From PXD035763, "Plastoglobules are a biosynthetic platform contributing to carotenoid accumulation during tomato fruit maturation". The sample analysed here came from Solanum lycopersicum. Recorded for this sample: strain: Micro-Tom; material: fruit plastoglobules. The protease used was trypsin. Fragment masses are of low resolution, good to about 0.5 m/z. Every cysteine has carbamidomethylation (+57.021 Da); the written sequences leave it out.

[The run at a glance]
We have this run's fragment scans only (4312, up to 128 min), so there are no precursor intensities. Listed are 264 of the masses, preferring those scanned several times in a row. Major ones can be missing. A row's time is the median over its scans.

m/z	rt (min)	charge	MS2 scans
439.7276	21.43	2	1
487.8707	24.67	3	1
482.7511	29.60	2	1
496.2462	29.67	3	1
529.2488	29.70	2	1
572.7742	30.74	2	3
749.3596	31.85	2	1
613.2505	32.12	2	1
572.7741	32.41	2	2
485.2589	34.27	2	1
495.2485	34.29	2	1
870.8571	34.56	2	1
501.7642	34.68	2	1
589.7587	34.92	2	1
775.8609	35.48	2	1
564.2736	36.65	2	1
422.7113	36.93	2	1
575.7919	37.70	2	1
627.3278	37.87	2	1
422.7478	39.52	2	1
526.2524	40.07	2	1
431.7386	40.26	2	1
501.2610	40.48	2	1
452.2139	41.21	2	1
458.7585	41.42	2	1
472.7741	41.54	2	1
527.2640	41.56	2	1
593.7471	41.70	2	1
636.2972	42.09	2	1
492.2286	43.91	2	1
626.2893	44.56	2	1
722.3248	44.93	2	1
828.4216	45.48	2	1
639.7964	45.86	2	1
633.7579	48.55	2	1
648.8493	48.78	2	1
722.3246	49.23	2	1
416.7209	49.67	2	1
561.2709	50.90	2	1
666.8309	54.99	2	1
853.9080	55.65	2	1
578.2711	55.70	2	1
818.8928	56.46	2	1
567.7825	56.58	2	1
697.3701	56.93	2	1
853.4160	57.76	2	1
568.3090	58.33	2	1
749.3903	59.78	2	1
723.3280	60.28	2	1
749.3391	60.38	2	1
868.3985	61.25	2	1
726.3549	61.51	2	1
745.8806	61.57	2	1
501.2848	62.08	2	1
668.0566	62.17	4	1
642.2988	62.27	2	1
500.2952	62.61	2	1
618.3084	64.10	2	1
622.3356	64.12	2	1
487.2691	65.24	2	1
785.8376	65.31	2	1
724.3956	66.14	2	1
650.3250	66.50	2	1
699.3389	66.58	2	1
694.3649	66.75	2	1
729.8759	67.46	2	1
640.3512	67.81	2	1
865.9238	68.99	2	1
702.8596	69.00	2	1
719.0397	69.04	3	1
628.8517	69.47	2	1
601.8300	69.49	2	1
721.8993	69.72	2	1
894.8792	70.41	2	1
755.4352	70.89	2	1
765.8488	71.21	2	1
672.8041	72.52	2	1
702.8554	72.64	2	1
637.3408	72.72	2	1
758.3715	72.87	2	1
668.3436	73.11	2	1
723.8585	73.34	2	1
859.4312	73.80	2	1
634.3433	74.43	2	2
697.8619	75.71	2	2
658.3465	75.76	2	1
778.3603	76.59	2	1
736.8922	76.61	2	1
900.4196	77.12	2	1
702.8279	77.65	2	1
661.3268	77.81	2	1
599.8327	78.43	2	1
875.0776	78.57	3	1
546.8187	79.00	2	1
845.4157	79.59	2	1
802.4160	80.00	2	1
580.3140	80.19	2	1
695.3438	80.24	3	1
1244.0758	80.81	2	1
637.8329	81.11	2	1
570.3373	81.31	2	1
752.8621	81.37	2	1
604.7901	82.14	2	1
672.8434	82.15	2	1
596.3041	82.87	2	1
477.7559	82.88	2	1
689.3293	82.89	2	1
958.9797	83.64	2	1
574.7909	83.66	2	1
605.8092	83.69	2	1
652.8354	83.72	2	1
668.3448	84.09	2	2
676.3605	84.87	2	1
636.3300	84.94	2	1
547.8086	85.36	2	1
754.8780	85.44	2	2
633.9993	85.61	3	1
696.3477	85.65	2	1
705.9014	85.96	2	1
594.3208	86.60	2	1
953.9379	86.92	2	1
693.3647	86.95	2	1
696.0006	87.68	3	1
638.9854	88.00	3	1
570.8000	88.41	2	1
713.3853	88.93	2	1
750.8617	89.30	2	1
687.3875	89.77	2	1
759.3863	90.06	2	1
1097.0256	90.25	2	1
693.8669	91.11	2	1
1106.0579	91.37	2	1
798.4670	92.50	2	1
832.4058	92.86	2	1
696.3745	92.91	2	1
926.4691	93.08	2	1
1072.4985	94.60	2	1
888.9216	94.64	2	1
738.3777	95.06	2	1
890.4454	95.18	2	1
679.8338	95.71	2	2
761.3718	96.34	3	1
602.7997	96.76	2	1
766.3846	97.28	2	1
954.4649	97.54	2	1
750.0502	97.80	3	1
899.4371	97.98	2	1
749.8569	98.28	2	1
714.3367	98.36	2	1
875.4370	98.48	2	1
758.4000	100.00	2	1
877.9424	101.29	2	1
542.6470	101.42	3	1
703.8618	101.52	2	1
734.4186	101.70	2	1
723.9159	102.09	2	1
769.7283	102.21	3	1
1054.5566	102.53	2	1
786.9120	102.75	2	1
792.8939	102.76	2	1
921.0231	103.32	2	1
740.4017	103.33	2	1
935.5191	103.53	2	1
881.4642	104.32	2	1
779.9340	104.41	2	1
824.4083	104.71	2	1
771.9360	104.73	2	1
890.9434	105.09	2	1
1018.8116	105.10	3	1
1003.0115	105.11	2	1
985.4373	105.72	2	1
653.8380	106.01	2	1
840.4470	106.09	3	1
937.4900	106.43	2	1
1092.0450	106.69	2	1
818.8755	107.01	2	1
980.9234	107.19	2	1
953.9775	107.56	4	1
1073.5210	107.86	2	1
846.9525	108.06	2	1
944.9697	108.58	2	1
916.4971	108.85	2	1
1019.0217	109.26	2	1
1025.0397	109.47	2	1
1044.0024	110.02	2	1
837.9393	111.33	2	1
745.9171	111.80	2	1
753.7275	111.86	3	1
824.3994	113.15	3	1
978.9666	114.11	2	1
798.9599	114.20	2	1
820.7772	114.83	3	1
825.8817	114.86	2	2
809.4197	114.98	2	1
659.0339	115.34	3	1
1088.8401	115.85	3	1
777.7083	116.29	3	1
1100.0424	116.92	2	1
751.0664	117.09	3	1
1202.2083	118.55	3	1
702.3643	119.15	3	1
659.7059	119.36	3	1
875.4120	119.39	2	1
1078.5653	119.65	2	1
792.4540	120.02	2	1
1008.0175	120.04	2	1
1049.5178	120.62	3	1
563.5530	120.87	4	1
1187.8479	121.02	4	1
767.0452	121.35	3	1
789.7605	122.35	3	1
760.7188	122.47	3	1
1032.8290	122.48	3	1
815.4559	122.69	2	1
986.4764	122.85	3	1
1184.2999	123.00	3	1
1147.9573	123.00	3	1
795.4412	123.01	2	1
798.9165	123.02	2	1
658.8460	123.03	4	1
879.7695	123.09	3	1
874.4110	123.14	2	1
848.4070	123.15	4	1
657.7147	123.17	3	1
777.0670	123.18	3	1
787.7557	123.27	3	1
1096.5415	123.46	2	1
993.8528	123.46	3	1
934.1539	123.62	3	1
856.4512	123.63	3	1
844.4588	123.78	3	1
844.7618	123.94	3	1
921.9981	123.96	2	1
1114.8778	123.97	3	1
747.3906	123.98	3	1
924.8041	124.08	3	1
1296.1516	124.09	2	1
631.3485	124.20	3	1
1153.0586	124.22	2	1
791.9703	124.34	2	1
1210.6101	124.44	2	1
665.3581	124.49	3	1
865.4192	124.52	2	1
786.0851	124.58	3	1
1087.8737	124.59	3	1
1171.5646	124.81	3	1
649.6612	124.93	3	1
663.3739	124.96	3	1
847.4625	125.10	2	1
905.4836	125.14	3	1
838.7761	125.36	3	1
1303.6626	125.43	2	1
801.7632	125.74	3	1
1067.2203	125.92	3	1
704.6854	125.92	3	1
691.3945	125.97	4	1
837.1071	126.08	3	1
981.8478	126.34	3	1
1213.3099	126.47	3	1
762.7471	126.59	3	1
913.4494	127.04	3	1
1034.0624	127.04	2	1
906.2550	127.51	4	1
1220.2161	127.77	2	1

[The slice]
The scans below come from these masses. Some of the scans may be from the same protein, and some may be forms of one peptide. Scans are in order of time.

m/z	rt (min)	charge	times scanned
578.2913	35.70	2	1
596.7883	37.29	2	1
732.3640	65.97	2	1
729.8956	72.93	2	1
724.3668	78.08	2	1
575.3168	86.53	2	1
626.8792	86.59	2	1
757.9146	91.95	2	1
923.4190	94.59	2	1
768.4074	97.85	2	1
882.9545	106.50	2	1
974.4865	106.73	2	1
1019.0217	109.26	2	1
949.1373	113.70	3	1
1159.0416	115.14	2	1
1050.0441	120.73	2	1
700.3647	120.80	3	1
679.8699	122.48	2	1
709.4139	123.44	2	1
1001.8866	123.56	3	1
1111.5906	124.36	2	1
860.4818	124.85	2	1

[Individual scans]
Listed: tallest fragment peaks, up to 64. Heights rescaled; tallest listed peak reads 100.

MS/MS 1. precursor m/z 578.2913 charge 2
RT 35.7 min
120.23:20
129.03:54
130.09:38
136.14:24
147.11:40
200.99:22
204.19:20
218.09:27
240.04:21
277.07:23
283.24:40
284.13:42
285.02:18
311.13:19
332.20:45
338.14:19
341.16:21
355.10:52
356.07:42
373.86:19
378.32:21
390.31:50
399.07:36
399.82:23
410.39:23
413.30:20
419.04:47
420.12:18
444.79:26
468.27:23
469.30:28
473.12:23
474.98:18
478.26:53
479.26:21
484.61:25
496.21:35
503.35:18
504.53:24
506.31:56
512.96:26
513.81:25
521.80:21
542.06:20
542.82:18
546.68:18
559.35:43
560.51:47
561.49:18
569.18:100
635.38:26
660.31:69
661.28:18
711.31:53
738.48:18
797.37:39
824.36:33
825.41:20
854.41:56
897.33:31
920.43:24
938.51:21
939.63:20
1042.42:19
Explained peaks:
y1-H2O	129.03
y1	147.11
b2	200.99
y2	218.09
b3-H2O	284.13
y3	332.20
b4-H2O	341.16
b5	496.21
y10²⁺	521.80
y5	559.35
p-H2O²⁺	569.18
y6	660.31
y6 iso1	661.28
b7	711.31
y7	797.37
b8	824.36
b8 iso1	825.41
y8	854.41
b9-H2O	920.43
b9	938.51
y10	1042.42
Suggested sequence: (+42.01)-ASTGHTNLNAK
Assignment confidence: 0.99
Protein: Ras-related protein RHN1 (LOC101265393, A0A3Q7FSQ8)

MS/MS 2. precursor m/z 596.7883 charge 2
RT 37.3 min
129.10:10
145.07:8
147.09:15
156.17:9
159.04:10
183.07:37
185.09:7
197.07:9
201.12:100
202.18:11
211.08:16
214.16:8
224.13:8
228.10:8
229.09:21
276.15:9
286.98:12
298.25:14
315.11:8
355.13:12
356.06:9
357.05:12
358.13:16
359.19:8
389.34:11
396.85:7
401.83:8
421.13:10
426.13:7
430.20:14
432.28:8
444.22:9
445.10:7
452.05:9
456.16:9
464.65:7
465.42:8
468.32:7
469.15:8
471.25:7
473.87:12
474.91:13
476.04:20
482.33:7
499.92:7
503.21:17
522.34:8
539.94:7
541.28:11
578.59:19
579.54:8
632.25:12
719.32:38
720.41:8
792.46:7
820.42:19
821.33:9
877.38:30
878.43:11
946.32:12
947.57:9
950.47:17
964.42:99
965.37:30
Explained peaks:
y1-H2O	129.10
y1	147.09
a2	201.12
b2-H2O	211.08
b2	229.09
y2	276.15
b4-H2O	355.13
y3	389.34
b5-H2O	456.16
y4	503.21
y5	632.25
y6	719.32
y6 iso1	720.41
y7	820.42
y7 iso1	821.33
y8	877.38
y8 iso1	878.43
y9	964.42
y9 iso1	965.37
Suggested sequence: EVSGTSENLEK
Assignment confidence: 0.99
Protein: SUN domain-containing protein (LOC101248617, A0A3Q7EN03)

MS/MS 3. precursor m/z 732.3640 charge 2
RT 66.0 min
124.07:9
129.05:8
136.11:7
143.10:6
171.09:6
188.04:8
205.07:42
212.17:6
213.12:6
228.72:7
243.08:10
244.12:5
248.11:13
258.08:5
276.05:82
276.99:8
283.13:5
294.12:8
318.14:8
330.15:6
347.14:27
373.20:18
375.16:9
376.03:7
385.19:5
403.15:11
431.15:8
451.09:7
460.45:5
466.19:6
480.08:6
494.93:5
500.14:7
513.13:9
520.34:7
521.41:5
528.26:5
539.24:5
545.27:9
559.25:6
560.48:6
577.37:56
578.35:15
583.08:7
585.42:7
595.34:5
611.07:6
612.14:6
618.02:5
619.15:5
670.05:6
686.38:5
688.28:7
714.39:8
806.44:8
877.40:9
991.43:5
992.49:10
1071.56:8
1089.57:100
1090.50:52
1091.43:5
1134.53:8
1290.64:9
Explained peaks:
y1-H2O	129.05
immonium Y	136.11
b2-NH3	188.04
b2	205.07
y2-NH3	243.08
a3	248.11
b3-H2O	258.08
b3	276.05
a4	347.14
b4	375.16
y10²⁺	545.27
y5	577.37
y5 iso1	578.35
y6-NH3	688.28
y7	806.44
y8	877.40
y9	992.49
y10-H2O	1071.56
y10	1089.57
y10 iso1	1090.50
Suggested sequence: GM(+15.99)AVPDATQPYGLK
Assignment confidence: 0.99
Protein: Lipoxygenase (loxD, A0A3Q7FWG1)

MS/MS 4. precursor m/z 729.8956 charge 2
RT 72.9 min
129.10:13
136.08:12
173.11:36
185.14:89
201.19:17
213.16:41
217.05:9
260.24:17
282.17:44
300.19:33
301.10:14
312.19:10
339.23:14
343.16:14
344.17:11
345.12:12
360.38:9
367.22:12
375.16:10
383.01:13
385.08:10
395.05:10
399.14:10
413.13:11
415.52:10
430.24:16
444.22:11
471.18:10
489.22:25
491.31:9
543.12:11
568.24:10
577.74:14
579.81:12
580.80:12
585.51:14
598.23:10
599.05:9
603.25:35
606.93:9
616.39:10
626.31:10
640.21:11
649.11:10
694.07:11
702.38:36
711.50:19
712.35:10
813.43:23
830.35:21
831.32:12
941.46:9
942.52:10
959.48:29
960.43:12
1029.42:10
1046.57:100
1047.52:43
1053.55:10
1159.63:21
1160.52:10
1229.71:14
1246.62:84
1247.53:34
Explained peaks:
y1-H2O	129.10
a2	185.14
b2	213.16
y2	260.24
b3-H2O	282.17
b3	300.19
y3	375.16
b4	413.13
y5	489.22
y6	603.25
y7	702.38
y8-NH3	813.43
y8	830.35
y8 iso1	831.32
y9-H2O	941.46
a9 or y9-NH3	942.52
y9	959.48
y9 iso1	960.43
y10	1046.57
y10 iso1	1047.52
y11	1159.63
y11 iso1	1160.52
y12	1246.62
y12 iso1	1247.53
Suggested sequence: VISISEQVNGGDIK
Assignment confidence: 0.99
Protein: Uncharacterized protein (LOC101254946, A0A3Q7F9P0)

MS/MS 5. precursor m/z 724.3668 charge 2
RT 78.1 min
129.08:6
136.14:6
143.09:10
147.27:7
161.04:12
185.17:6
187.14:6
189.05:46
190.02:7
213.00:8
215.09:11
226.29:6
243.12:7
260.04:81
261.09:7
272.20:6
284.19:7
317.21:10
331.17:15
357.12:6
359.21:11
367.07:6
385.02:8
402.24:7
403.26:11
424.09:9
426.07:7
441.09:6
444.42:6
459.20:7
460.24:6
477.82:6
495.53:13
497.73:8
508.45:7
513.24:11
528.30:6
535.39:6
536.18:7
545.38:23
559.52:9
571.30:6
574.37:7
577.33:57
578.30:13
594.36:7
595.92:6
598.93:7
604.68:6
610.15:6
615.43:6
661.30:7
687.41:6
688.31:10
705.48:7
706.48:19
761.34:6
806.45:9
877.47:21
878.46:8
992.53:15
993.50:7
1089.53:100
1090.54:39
Against scan 3, this peptide measures about 15.99 Da lighter. Recurring here: scan 3's y5, y7, y8, y9, y10 and y10²⁺. Shifted by that mass: that scan's b2 to 189.05, b3 to 260.04, b4 to 359.21.
Explained peaks:
y1-H2O	129.08
immonium Y	136.14
a2	161.04
b2	189.05
b3	260.04
y3	317.21
a4	331.17
b4	359.21
y10²⁺	545.38
b6	571.30
y5	577.33
y5 iso1	578.30
y6-H2O	687.41
y6-NH3	688.31
y6	705.48
y7	806.45
y8	877.47
y8 iso1	878.46
y9	992.53
y9 iso1	993.50
y10	1089.53
y10 iso1	1090.54
Suggested sequence: GMAVPDATQPYGLK
Assignment confidence: 0.95
Protein: Lipoxygenase (loxD, A0A3Q7FWG1)

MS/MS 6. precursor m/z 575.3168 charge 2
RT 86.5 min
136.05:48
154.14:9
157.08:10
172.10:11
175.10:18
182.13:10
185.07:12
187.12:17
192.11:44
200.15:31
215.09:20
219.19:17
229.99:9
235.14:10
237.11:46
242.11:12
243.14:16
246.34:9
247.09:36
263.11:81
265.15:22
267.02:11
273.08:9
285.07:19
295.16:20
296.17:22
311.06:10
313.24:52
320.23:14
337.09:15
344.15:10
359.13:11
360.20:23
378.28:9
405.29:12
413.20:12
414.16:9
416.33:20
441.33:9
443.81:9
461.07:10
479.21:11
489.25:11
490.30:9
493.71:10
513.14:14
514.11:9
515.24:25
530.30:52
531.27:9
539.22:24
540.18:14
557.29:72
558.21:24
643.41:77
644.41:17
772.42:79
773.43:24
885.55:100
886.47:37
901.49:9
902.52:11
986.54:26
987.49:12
Explained peaks:
y1-H2O	157.08
y1	175.10
a2	237.11
b2-H2O	247.09
b2	265.15
y3	359.13
b3-H2O	360.20
b3	378.28
y4	416.33
a4	479.21
b4-H2O	489.25
y5	530.30
y5 iso1	531.27
y6	643.41
y6 iso1	644.41
y7	772.42
y8	885.55
y8 iso1	886.47
y9	986.54
y9 iso1	987.49
Suggested sequence: YTLEINGLAR
Assignment confidence: 0.99
Protein: Lipoxygenase (loxD, A0A3Q7FWG1)

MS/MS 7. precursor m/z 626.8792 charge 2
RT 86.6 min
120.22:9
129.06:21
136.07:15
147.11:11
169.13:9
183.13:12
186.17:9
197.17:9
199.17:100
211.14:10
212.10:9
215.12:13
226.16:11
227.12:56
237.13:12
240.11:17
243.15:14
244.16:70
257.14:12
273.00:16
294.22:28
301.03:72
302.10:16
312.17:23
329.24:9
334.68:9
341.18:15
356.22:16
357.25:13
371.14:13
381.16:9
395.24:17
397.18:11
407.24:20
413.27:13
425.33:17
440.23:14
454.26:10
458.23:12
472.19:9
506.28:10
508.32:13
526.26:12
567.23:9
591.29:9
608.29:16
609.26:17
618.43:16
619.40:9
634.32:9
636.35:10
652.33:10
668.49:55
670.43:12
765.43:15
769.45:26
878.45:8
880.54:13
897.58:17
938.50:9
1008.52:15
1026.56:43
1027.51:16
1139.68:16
Explained peaks:
y1-H2O	129.06
y1	147.11
a2	199.17
y2-H2O	226.16
b2	227.12
y2	244.16
y6²⁺	334.68
b3	356.22
y3	357.25
y4	458.23
b5-H2O	567.23
y6	668.49
y7	769.45
b8-H2O	878.45
y8-NH3	880.54
y8	897.58
y9-H2O	1008.52
y9	1026.56
y9 iso1	1027.51
y10	1139.68
Suggested sequence: ILEQTPLTIPK
Assignment confidence: 0.99
Protein: Uncharacterized protein (LOC101254946, A0A3Q7F9P0)

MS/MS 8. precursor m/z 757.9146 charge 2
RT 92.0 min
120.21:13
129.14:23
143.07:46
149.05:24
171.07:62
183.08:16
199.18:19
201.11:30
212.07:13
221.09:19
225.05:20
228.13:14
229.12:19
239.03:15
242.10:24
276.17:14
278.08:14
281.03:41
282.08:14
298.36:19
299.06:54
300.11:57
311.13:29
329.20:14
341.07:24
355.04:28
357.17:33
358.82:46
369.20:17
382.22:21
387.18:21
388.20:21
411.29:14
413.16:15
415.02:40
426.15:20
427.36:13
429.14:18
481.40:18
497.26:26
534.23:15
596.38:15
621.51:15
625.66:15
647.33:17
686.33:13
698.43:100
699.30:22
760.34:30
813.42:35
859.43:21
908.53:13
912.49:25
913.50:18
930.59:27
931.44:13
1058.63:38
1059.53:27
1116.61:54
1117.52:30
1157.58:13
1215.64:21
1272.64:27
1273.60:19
Explained peaks:
y1-H2O	129.14
a2	143.07
b2	171.07
y2-NH3	201.11
b3	300.11
y4	388.20
y7	698.43
y7 iso1	699.30
y8	813.42
y9	912.49
y9 iso1	913.50
y10	1059.53
y11	1116.61
y11 iso1	1117.52
y12	1215.64
Suggested sequence: AVEVGFVDPNVAVAK
Assignment confidence: 0.99
Protein: Apyrase (LOC101262543, A0A3Q7IG95)

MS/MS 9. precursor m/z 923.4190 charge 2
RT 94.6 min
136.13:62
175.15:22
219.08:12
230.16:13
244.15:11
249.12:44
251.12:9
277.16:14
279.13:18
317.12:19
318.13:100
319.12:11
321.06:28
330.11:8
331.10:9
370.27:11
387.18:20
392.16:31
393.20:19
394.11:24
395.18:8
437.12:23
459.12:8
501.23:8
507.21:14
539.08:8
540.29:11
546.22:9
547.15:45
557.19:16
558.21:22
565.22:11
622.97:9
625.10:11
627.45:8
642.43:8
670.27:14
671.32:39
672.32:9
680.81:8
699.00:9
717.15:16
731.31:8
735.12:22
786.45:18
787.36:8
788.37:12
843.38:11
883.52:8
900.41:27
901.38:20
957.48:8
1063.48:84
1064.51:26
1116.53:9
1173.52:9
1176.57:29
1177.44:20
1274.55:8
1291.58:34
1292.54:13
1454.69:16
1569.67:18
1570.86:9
Explained peaks:
immonium Y	136.13
y1	175.15
a2	249.12
b2	277.16
y3	387.18
b3	392.16
y4	501.23
y5-H2O	540.29
y5	558.21
a5	642.43
b5	670.27
y6	671.32
y6 iso1	672.32
y7	786.45
y7 iso1	787.36
y8-NH3	883.52
y8	900.41
y8 iso1	901.38
y9	1063.48
y9 iso1	1064.51
y10	1176.57
y10 iso1	1177.44
y11-NH3	1274.55
y11	1291.58
y11 iso1	1292.54
y12	1454.69
y13	1569.67
y13 iso1	1570.86
Suggested sequence: IYDYDIYNDLGNPDR
Assignment confidence: 0.99
Protein: Lipoxygenase (loxD, A0A3Q7FWG1)

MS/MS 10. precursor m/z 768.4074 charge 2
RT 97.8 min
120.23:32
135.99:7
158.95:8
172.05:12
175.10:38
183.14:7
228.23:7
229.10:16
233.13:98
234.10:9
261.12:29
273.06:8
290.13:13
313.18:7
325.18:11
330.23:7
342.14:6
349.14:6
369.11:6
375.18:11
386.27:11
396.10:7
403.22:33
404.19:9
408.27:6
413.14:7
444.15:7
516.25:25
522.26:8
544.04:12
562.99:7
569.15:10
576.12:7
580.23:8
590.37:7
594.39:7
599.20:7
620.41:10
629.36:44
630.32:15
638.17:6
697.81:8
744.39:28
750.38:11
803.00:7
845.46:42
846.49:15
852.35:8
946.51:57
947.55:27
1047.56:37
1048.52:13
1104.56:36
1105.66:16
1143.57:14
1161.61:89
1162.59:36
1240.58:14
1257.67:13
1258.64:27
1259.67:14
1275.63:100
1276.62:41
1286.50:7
Explained peaks:
y1	175.10
a2	233.13
b2	261.12
y2-NH3	273.06
y2	290.13
b3	375.18
y3-NH3	386.27
y3	403.22
y4	516.25
b6	590.37
y5	629.36
y5 iso1	630.32
y6	744.39
y7	845.46
y7 iso1	846.49
y8	946.51
y8 iso1	947.55
y9	1047.56
y9 iso1	1048.52
y10	1104.56
y10 iso1	1105.66
y11-H2O	1143.57
y11	1161.61
y11 iso1	1162.59
y12-H2O	1257.67
y12-NH3	1258.64
y12-NH3 iso1	1259.67
y12	1275.63
y12 iso1	1276.62
Suggested sequence: FLNGGTTTDLILDR
Assignment confidence: 0.99
Protein: Probable xyloglucan endotransglucosylase/hydrolase 1 (XTH1, Q40144)

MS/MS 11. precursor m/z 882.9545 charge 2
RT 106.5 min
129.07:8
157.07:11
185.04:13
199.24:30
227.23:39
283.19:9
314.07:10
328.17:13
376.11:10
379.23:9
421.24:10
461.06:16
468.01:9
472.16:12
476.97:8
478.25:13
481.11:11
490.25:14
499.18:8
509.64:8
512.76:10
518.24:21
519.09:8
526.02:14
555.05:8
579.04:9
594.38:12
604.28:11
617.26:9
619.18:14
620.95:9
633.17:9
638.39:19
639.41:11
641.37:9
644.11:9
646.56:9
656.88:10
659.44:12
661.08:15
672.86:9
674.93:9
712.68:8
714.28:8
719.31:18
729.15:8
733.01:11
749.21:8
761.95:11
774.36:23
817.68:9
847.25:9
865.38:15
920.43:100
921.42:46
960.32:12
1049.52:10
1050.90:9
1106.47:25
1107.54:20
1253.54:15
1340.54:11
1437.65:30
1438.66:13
Explained peaks:
y1-H2O	129.07
a2	199.24
b2	227.23
b3	328.17
y4	478.25
y5	638.39
b6-H2O	641.37
b6	659.44
y13²⁺	719.31
y8	920.43
y8 iso1	921.42
y9	1049.52
y10	1106.47
y10 iso1	1107.54
y11	1253.54
y12	1340.54
y13	1437.65
y13 iso1	1438.66
Suggested sequence: ILTPSFGEPGQCFALK
Assignment confidence: 0.99
Protein: SUN domain-containing protein (LOC101248617, A0A3Q7EN03)

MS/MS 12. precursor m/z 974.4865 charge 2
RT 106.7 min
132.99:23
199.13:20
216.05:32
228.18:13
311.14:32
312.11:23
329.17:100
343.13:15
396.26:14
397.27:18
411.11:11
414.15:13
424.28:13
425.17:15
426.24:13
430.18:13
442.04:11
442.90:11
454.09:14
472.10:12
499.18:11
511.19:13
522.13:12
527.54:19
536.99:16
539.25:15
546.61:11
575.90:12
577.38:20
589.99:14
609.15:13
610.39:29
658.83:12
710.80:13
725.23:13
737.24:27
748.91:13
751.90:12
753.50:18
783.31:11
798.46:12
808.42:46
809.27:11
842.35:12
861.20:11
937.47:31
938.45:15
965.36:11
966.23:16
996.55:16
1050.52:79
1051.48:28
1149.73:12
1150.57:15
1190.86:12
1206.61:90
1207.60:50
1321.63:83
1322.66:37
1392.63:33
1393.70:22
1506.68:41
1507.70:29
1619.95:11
Explained peaks:
b2-NH3	199.13
b2	216.05
b3-H2O or y3-H2O	311.14
y3 or b3	329.17
b4-H2O	424.28
b4-NH3	425.17
y4	430.18
b5-NH3	539.25
y5	577.38
b6-NH3	610.39
y6	737.24
y7	808.42
y7 iso1	809.27
y8	937.47
y8 iso1	938.45
p-H2O²⁺	965.36
y9	1050.52
y9 iso1	1051.48
y11	1206.61
y11 iso1	1207.60
y12	1321.63
y12 iso1	1322.66
y13	1392.63
y13 iso1	1393.70
y14	1506.68
y14 iso1	1507.70
Suggested sequence: QSLINADGVIEACFTPGR
Assignment confidence: 0.99
Protein: Lipoxygenase (loxD, A0A3Q7FWG1)

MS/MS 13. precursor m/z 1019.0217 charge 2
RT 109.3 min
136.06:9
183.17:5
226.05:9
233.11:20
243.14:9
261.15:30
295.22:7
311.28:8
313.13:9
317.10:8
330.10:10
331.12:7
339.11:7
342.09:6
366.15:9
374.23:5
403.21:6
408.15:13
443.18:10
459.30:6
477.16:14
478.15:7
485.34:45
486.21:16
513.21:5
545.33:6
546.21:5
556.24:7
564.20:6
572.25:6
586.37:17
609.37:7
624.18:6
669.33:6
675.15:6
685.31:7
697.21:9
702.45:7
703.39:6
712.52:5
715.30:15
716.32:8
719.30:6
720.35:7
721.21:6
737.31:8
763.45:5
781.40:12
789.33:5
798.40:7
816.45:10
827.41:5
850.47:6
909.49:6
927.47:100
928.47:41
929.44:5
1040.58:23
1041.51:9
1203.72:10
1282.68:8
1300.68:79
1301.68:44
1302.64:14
Explained peaks:
immonium Y	136.06
a2	233.11
b2-H2O or y2-NH3	243.14
b2	261.15
y3	317.10
b3	408.15
b4-H2O	477.16
y5	485.34
y5 iso1	486.21
y6	586.37
b5	609.37
y7	715.30
y7 iso1	716.32
b6-H2O	719.30
b6-NH3	720.35
b6	737.31
b7-H2O	816.45
y9-H2O	909.49
y9	927.47
y9 iso1	928.47
y10	1040.58
y10 iso1	1041.51
y11	1203.72
y12-H2O	1282.68
y12	1300.68
y12 iso1	1301.68
Suggested sequence: IFFSNQPYLPDETPAGLK
Assignment confidence: 0.99
Protein: Lipoxygenase (loxD, A0A3Q7FWG1)

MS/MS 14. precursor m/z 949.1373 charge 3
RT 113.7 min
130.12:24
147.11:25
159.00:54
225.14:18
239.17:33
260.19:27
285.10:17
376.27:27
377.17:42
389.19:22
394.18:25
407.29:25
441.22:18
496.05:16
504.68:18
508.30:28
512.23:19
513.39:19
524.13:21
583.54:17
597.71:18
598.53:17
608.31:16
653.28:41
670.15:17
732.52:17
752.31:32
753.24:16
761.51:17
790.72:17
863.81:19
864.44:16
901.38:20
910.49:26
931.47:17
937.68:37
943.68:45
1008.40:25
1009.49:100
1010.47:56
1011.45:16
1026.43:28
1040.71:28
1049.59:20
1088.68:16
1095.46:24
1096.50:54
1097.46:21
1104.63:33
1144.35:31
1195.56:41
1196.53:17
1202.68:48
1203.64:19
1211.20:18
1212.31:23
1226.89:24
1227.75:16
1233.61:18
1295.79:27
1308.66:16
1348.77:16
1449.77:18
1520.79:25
Explained peaks:
y1-NH3	130.12
y1	147.11
immonium W	159.00
b2-H2O	239.17
y2	260.19
b3-NH3	377.17
y3-H2O	389.19
b3	394.18
y3	407.29
y4	508.30
b4-NH3	524.13
b5-NH3	653.28
b5	670.15
b6-NH3	752.31
b6-NH3 iso1	753.24
y21³⁺	863.81
b8-H2O	1008.40
y8	1009.49
y8 iso1	1010.47
b8	1026.43
y18²⁺	1088.68
y9	1096.50
y9 iso1	1097.46
b9-NH3	1195.56
b9-NH3 iso1	1196.53
b20-H2O²⁺	1211.20
y20²⁺	1226.89
y10	1233.61
b10-NH3	1308.66
y11	1348.77
y12	1449.77
y13	1520.79
Suggested sequence: QQHFEVEQWIATDHSPYQLTFIK
Assignment confidence: 0.99
Protein: PLAT domain-containing protein (LOC101262509, A0A3Q7G5R7)

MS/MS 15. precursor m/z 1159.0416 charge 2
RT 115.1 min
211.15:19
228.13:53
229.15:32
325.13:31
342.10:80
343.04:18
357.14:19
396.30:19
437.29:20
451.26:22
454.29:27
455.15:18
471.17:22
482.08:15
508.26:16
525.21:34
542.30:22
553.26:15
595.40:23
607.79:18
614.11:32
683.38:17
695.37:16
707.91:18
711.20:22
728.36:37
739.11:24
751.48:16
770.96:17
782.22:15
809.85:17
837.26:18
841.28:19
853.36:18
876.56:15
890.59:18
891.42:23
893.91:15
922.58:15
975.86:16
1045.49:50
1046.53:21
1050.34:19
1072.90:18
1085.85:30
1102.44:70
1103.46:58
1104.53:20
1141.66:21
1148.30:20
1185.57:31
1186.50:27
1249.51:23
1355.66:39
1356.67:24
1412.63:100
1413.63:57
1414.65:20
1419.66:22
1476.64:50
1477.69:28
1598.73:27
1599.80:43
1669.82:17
Explained peaks:
b2-NH3	211.15
b2	228.13
b3-NH3	325.13
b3	342.10
b4-H2O	437.29
y3	451.26
y4	614.11
y5-NH3	711.20
y5	728.36
y13²⁺	739.11
b7	841.28
y6	891.42
y8	1045.49
y8 iso1	1046.53
y9	1102.44
y9 iso1	1103.46
y10	1249.51
y12	1419.66
y13	1476.64
y13 iso1	1477.69
Suggested sequence: INNLEAWGGLM(+15.99)GPGYNYFER
Assignment confidence: 0.99
Protein: PLAT domain-containing protein (LOC101262509, A0A3Q7G5R7)

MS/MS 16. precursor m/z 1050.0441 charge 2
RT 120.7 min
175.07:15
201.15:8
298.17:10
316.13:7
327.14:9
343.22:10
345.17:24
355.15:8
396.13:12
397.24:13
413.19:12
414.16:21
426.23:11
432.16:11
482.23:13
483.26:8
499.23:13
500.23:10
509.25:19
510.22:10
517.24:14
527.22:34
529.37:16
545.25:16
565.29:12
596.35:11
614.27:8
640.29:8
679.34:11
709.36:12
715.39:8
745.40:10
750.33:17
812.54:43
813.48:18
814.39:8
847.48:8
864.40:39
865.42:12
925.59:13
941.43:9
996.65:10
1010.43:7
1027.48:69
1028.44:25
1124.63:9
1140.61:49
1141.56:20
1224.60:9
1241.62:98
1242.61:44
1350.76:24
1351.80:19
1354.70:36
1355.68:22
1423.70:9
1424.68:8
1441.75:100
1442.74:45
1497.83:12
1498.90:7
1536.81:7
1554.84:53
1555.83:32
Explained peaks:
y1	175.07
b4-H2O	327.14
b4 or y3	345.17
b5-H2O	414.16
b5	432.16
a6	517.24
b6-H2O	527.22
b6	545.25
y5	565.29
b7-H2O	640.29
y6	679.34
b8	745.40
y7	750.33
y8-NH3	847.48
y8	864.40
y8 iso1	865.42
b10-H2O	941.43
y9-NH3	1010.43
y9	1027.48
y9 iso1	1028.44
y10	1140.61
y10 iso1	1141.56
y11-NH3	1224.60
y11	1241.62
y11 iso1	1242.61
y12	1354.70
y12 iso1	1355.68
y13-H2O	1423.70
y13	1441.75
y13 iso1	1442.74
y14-H2O	1536.81
y14	1554.84
y14 iso1	1555.83
Suggested sequence: AGTDSIISLTLYNANGYGIR
Assignment confidence: 0.99
Protein: PLAT domain-containing protein (LOC101262509, A0A3Q7G5R7)

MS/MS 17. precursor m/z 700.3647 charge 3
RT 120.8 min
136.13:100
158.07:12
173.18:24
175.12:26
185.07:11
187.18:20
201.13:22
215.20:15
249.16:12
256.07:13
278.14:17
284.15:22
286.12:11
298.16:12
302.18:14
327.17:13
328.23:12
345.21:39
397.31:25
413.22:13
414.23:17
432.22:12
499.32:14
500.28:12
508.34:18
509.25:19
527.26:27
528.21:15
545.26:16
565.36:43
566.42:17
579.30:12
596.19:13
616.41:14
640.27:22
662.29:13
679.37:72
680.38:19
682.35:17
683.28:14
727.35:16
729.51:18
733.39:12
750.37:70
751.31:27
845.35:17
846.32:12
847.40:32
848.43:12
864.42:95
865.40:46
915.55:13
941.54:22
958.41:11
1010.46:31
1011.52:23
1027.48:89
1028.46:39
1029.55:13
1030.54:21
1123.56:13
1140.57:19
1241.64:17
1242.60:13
Same neutral mass as scan 16, in a different charge state and at about the same time. Shared peaks include scan 16's y1, y5, y6, y7, y8, y9, y10 and y11.
Explained peaks:
immonium Y	136.13
y1-NH3	158.07
y3²⁺ or b4²⁺	173.18
y1	175.12
b4-H2O or y3-H2O	327.17
y3	345.21
b5-H2O	414.23
b5	432.22
y4	508.34
b6-H2O	527.26
b6	545.26
y5	565.36
y5 iso1	566.42
b7-H2O	640.27
y6-NH3	662.29
y6	679.37
y6 iso1	680.38
b8-H2O	727.35
y7-NH3	733.39
y7	750.37
y7 iso1	751.31
y8-NH3	847.40
y8-NH3 iso1	848.43
y8	864.42
y8 iso1	865.40
b10-H2O	941.54
y9-NH3	1010.46
y9-NH3 iso1	1011.52
y9	1027.48
y9 iso1	1028.46
y10-NH3	1123.56
y10	1140.57
y11	1241.64
y11 iso1	1242.60
Suggested sequence: AGTDSIISLTLYNANGYGIR
Assignment confidence: 0.99
Protein: PLAT domain-containing protein (LOC101262509, A0A3Q7G5R7)

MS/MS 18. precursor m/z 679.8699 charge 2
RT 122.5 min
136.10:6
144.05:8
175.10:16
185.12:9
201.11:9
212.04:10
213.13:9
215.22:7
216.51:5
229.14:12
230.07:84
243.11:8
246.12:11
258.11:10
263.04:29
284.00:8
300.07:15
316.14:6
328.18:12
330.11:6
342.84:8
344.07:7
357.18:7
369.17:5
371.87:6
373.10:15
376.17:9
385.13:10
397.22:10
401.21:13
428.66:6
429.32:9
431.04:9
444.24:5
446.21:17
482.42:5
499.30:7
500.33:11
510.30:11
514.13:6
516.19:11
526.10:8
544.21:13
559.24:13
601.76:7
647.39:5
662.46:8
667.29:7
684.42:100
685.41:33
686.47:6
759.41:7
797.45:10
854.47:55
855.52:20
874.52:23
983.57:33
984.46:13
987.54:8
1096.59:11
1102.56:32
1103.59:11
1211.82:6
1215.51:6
Explained peaks:
y1	175.10
b2	263.04
y6²⁺	342.84
b3	376.17
y3	401.21
y4-NH3	499.30
y4	516.19
b5-H2O	544.21
a6	647.39
y6-NH3	667.29
y6	684.42
y6 iso1	685.41
y7	797.45
y8	854.47
y8 iso1	855.52
y9	983.57
y9 iso1	984.46
y10	1096.59
Suggested sequence: FDLEGLPADLIR
Assignment confidence: 0.99
Protein: Lipoxygenase (loxD, A0A3Q7FWG1)

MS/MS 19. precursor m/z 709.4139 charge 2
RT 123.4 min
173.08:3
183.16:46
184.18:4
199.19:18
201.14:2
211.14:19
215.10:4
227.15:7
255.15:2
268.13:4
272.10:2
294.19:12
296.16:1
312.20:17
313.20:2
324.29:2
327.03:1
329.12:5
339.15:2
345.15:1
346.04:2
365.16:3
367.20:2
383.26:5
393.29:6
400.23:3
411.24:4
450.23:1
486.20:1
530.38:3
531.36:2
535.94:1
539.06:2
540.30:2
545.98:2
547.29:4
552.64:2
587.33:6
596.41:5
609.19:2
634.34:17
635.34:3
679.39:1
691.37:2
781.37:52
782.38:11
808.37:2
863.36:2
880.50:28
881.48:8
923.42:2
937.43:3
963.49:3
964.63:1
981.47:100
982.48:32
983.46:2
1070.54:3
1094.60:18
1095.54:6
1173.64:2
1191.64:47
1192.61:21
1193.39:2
Explained peaks:
a2	199.19
b2	227.15
y2-NH3	255.15
y3-NH3	312.20
y3	329.12
y4-NH3	383.26
y4	400.23
y5-NH3	530.38
y5	547.29
y11-H2O²⁺	587.33
y11²⁺	596.41
y6	634.34
y6 iso1	635.34
y7	781.37
y7 iso1	782.38
y8	880.50
y8 iso1	881.48
y9-H2O	963.49
y9-H2O iso1	964.63
y9	981.47
y9 iso1	982.48
y10	1094.60
y10 iso1	1095.54
y11	1191.64
y11 iso1	1192.61
Suggested sequence: IIPITVFSFAGPR
Assignment confidence: 0.99
Protein: Fungal lipase-type domain-containing protein (LOC101245616, A0A3Q7IYE8)

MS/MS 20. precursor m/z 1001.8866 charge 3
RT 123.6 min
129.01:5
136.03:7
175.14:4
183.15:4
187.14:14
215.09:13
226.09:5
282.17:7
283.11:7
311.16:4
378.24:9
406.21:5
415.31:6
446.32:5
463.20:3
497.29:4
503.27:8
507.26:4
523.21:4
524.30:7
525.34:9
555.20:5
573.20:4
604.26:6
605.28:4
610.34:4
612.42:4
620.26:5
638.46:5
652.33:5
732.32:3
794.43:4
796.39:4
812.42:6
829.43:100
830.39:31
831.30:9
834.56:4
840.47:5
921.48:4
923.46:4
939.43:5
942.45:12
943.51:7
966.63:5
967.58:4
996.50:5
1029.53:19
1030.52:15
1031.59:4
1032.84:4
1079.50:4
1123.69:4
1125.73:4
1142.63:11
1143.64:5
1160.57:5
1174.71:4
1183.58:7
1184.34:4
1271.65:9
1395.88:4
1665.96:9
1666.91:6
Explained peaks:
immonium Y	136.03
y1	175.14
a2	187.14
b2	215.09
b3	378.24
y8²⁺	415.31
y4	446.32
a4	497.29
y5	503.27
b4-H2O	507.26
b4	525.34
y6	604.26
a5	610.34
b5-H2O	620.26
b5	638.46
y7	732.32
y8	829.43
y8 iso1	830.39
b7	840.47
b8-H2O	921.48
b8	939.43
y9	942.45
y9 iso1	943.51
b9	996.50
y10	1029.53
y10 iso1	1030.52
b10-H2O	1079.50
y11	1142.63
y11 iso1	1143.64
y23-H2O²⁺	1174.71
y23²⁺	1183.58
y12	1271.65
y16	1665.96
y16 iso1	1666.91
Suggested sequence: TIYFLSDVGTLKPIAIELSLPQTGPSSR
Assignment confidence: 0.99
Protein: Lipoxygenase (loxD, A0A3Q7FWG1)

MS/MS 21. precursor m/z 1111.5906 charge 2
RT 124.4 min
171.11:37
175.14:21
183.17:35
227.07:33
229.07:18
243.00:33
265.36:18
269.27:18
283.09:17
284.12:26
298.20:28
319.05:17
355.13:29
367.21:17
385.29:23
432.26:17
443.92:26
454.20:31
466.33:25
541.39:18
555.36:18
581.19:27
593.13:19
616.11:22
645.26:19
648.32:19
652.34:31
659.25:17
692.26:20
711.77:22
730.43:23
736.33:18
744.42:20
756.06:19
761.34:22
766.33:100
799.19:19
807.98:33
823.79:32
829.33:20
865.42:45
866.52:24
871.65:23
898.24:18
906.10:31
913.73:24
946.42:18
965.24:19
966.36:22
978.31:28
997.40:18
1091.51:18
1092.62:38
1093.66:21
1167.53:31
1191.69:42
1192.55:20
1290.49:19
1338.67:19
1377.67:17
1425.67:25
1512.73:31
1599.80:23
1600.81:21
Explained peaks:
b2	171.11
b3	284.12
y3	319.05
a4	385.29
y4	466.33
y5	581.19
y6	652.34
y7	766.33
y8	865.42
y10	1092.62
y10 iso1	1093.66
y11	1191.69
y11 iso1	1192.55
y12	1338.67
y13	1425.67
y14	1512.73
y15	1599.80
y15 iso1	1600.81
Suggested sequence: GLIEPISSSFVNLVNADFTAK
Assignment confidence: 0.99
Protein: D-3-phosphoglycerate dehydrogenase (LOC101254848, A0A3Q7IFP1)

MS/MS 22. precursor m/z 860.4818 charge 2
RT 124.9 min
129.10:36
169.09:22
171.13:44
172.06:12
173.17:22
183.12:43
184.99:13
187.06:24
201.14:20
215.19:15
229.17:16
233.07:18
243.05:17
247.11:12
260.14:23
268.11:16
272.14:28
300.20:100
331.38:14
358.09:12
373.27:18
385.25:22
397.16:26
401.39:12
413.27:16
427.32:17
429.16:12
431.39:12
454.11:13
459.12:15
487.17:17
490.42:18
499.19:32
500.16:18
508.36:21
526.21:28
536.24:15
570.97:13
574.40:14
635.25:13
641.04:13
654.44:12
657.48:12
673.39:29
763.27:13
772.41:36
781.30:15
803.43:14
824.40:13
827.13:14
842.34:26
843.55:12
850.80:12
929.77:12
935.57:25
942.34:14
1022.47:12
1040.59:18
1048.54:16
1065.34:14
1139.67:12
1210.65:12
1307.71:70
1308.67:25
Explained peaks:
b2	171.13
y2	260.14
a3	272.14
b3	300.20
y3	373.27
a4	385.25
b4	413.27
y4	536.24
y11²⁺	654.44
y8	1040.59
y9	1139.67
y10	1210.65
y11	1307.71
y11 iso1	1308.67
Suggested sequence: IGEIPAVEEFVYLKI
Assignment confidence: 0.99
Protein: D-3-phosphoglycerate dehydrogenase (LOC101254848, A0A3Q7IFP1)

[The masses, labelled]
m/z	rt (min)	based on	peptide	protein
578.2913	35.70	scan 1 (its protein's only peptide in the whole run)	(+42.01)-ASTGHTNLNAK	Ras-related protein RHN1 (A0A3Q7FSQ8) (rests on one peptide)
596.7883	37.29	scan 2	EVSGTSENLEK	SUN domain-containing protein (A0A3Q7EN03)
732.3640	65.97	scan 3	GM(+15.99)AVPDATQPYGLK	loxD
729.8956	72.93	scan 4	VISISEQVNGGDIK	Uncharacterized protein (A0A3Q7F9P0)
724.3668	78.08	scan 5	GMAVPDATQPYGLK	loxD
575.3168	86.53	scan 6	YTLEINGLAR	loxD
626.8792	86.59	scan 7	ILEQTPLTIPK	Uncharacterized protein (A0A3Q7F9P0)
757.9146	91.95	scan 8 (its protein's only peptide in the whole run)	AVEVGFVDPNVAVAK	Apyrase (A0A3Q7IG95) (rests on one peptide)
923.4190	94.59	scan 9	IYDYDIYNDLGNPDR	loxD
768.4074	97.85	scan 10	FLNGGTTTDLILDR	XTH1
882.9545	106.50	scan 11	ILTPSFGEPGQCFALK	SUN domain-containing protein (A0A3Q7EN03)
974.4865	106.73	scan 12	QSLINADGVIEACFTPGR	loxD
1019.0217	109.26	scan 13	IFFSNQPYLPDETPAGLK	loxD
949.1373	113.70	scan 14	QQHFEVEQWIATDHSPYQLTFIK	PLAT domain-containing protein (A0A3Q7G5R7)
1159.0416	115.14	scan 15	INNLEAWGGLM(+15.99)GPGYNYFER	PLAT domain-containing protein (A0A3Q7G5R7)
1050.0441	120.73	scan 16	AGTDSIISLTLYNANGYGIR	PLAT domain-containing protein (A0A3Q7G5R7)
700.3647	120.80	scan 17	AGTDSIISLTLYNANGYGIR	PLAT domain-containing protein (A0A3Q7G5R7)
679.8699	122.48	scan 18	FDLEGLPADLIR	loxD
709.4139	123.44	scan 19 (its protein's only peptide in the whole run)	IIPITVFSFAGPR	Fungal lipase-type domain-containing protein (A0A3Q7IYE8) (rests on one peptide)
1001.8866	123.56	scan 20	TIYFLSDVGTLKPIAIELSLPQTGPSSR	loxD
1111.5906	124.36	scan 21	GLIEPISSSFVNLVNADFTAK	D-3-phosphoglycerate dehydrogenase (A0A3Q7IFP1)
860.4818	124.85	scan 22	IGEIPAVEEFVYLKI	D-3-phosphoglycerate dehydrogenase (A0A3Q7IFP1)

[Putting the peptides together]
- Scans 2 and 11: 2 peptides of SUN domain-containing protein (LOC101248617, A0A3Q7EN03). These scans cover residues 212-222 and 329-344 of its 468 residues.
- Scans 3, 5, 6, 9, 12, 13, 18 and 20: 7 peptides of Lipoxygenase (loxD, A0A3Q7FWG1). These scans cover residues 209-226, 250-264, 504-531, 603-630, 645-656 and 658-671 of its 908 residues.
- Scans 4 and 7: 2 peptides of Uncharacterized protein (LOC101254946, A0A3Q7F9P0). These scans cover residues 49-59 and 173-186 of its 189 residues.
- Scans 14, 15, 16 and 17: 3 peptides of PLAT domain-containing protein (LOC101262509, A0A3Q7G5R7). These scans cover residues 47-86 and 137-159 of its 214 residues.
- Scans 21 and 22: 2 peptides of D-3-phosphoglycerate dehydrogenase (LOC101254848, A0A3Q7IFP1). These scans cover residues 431-451 and 583-597 of its 597 residues.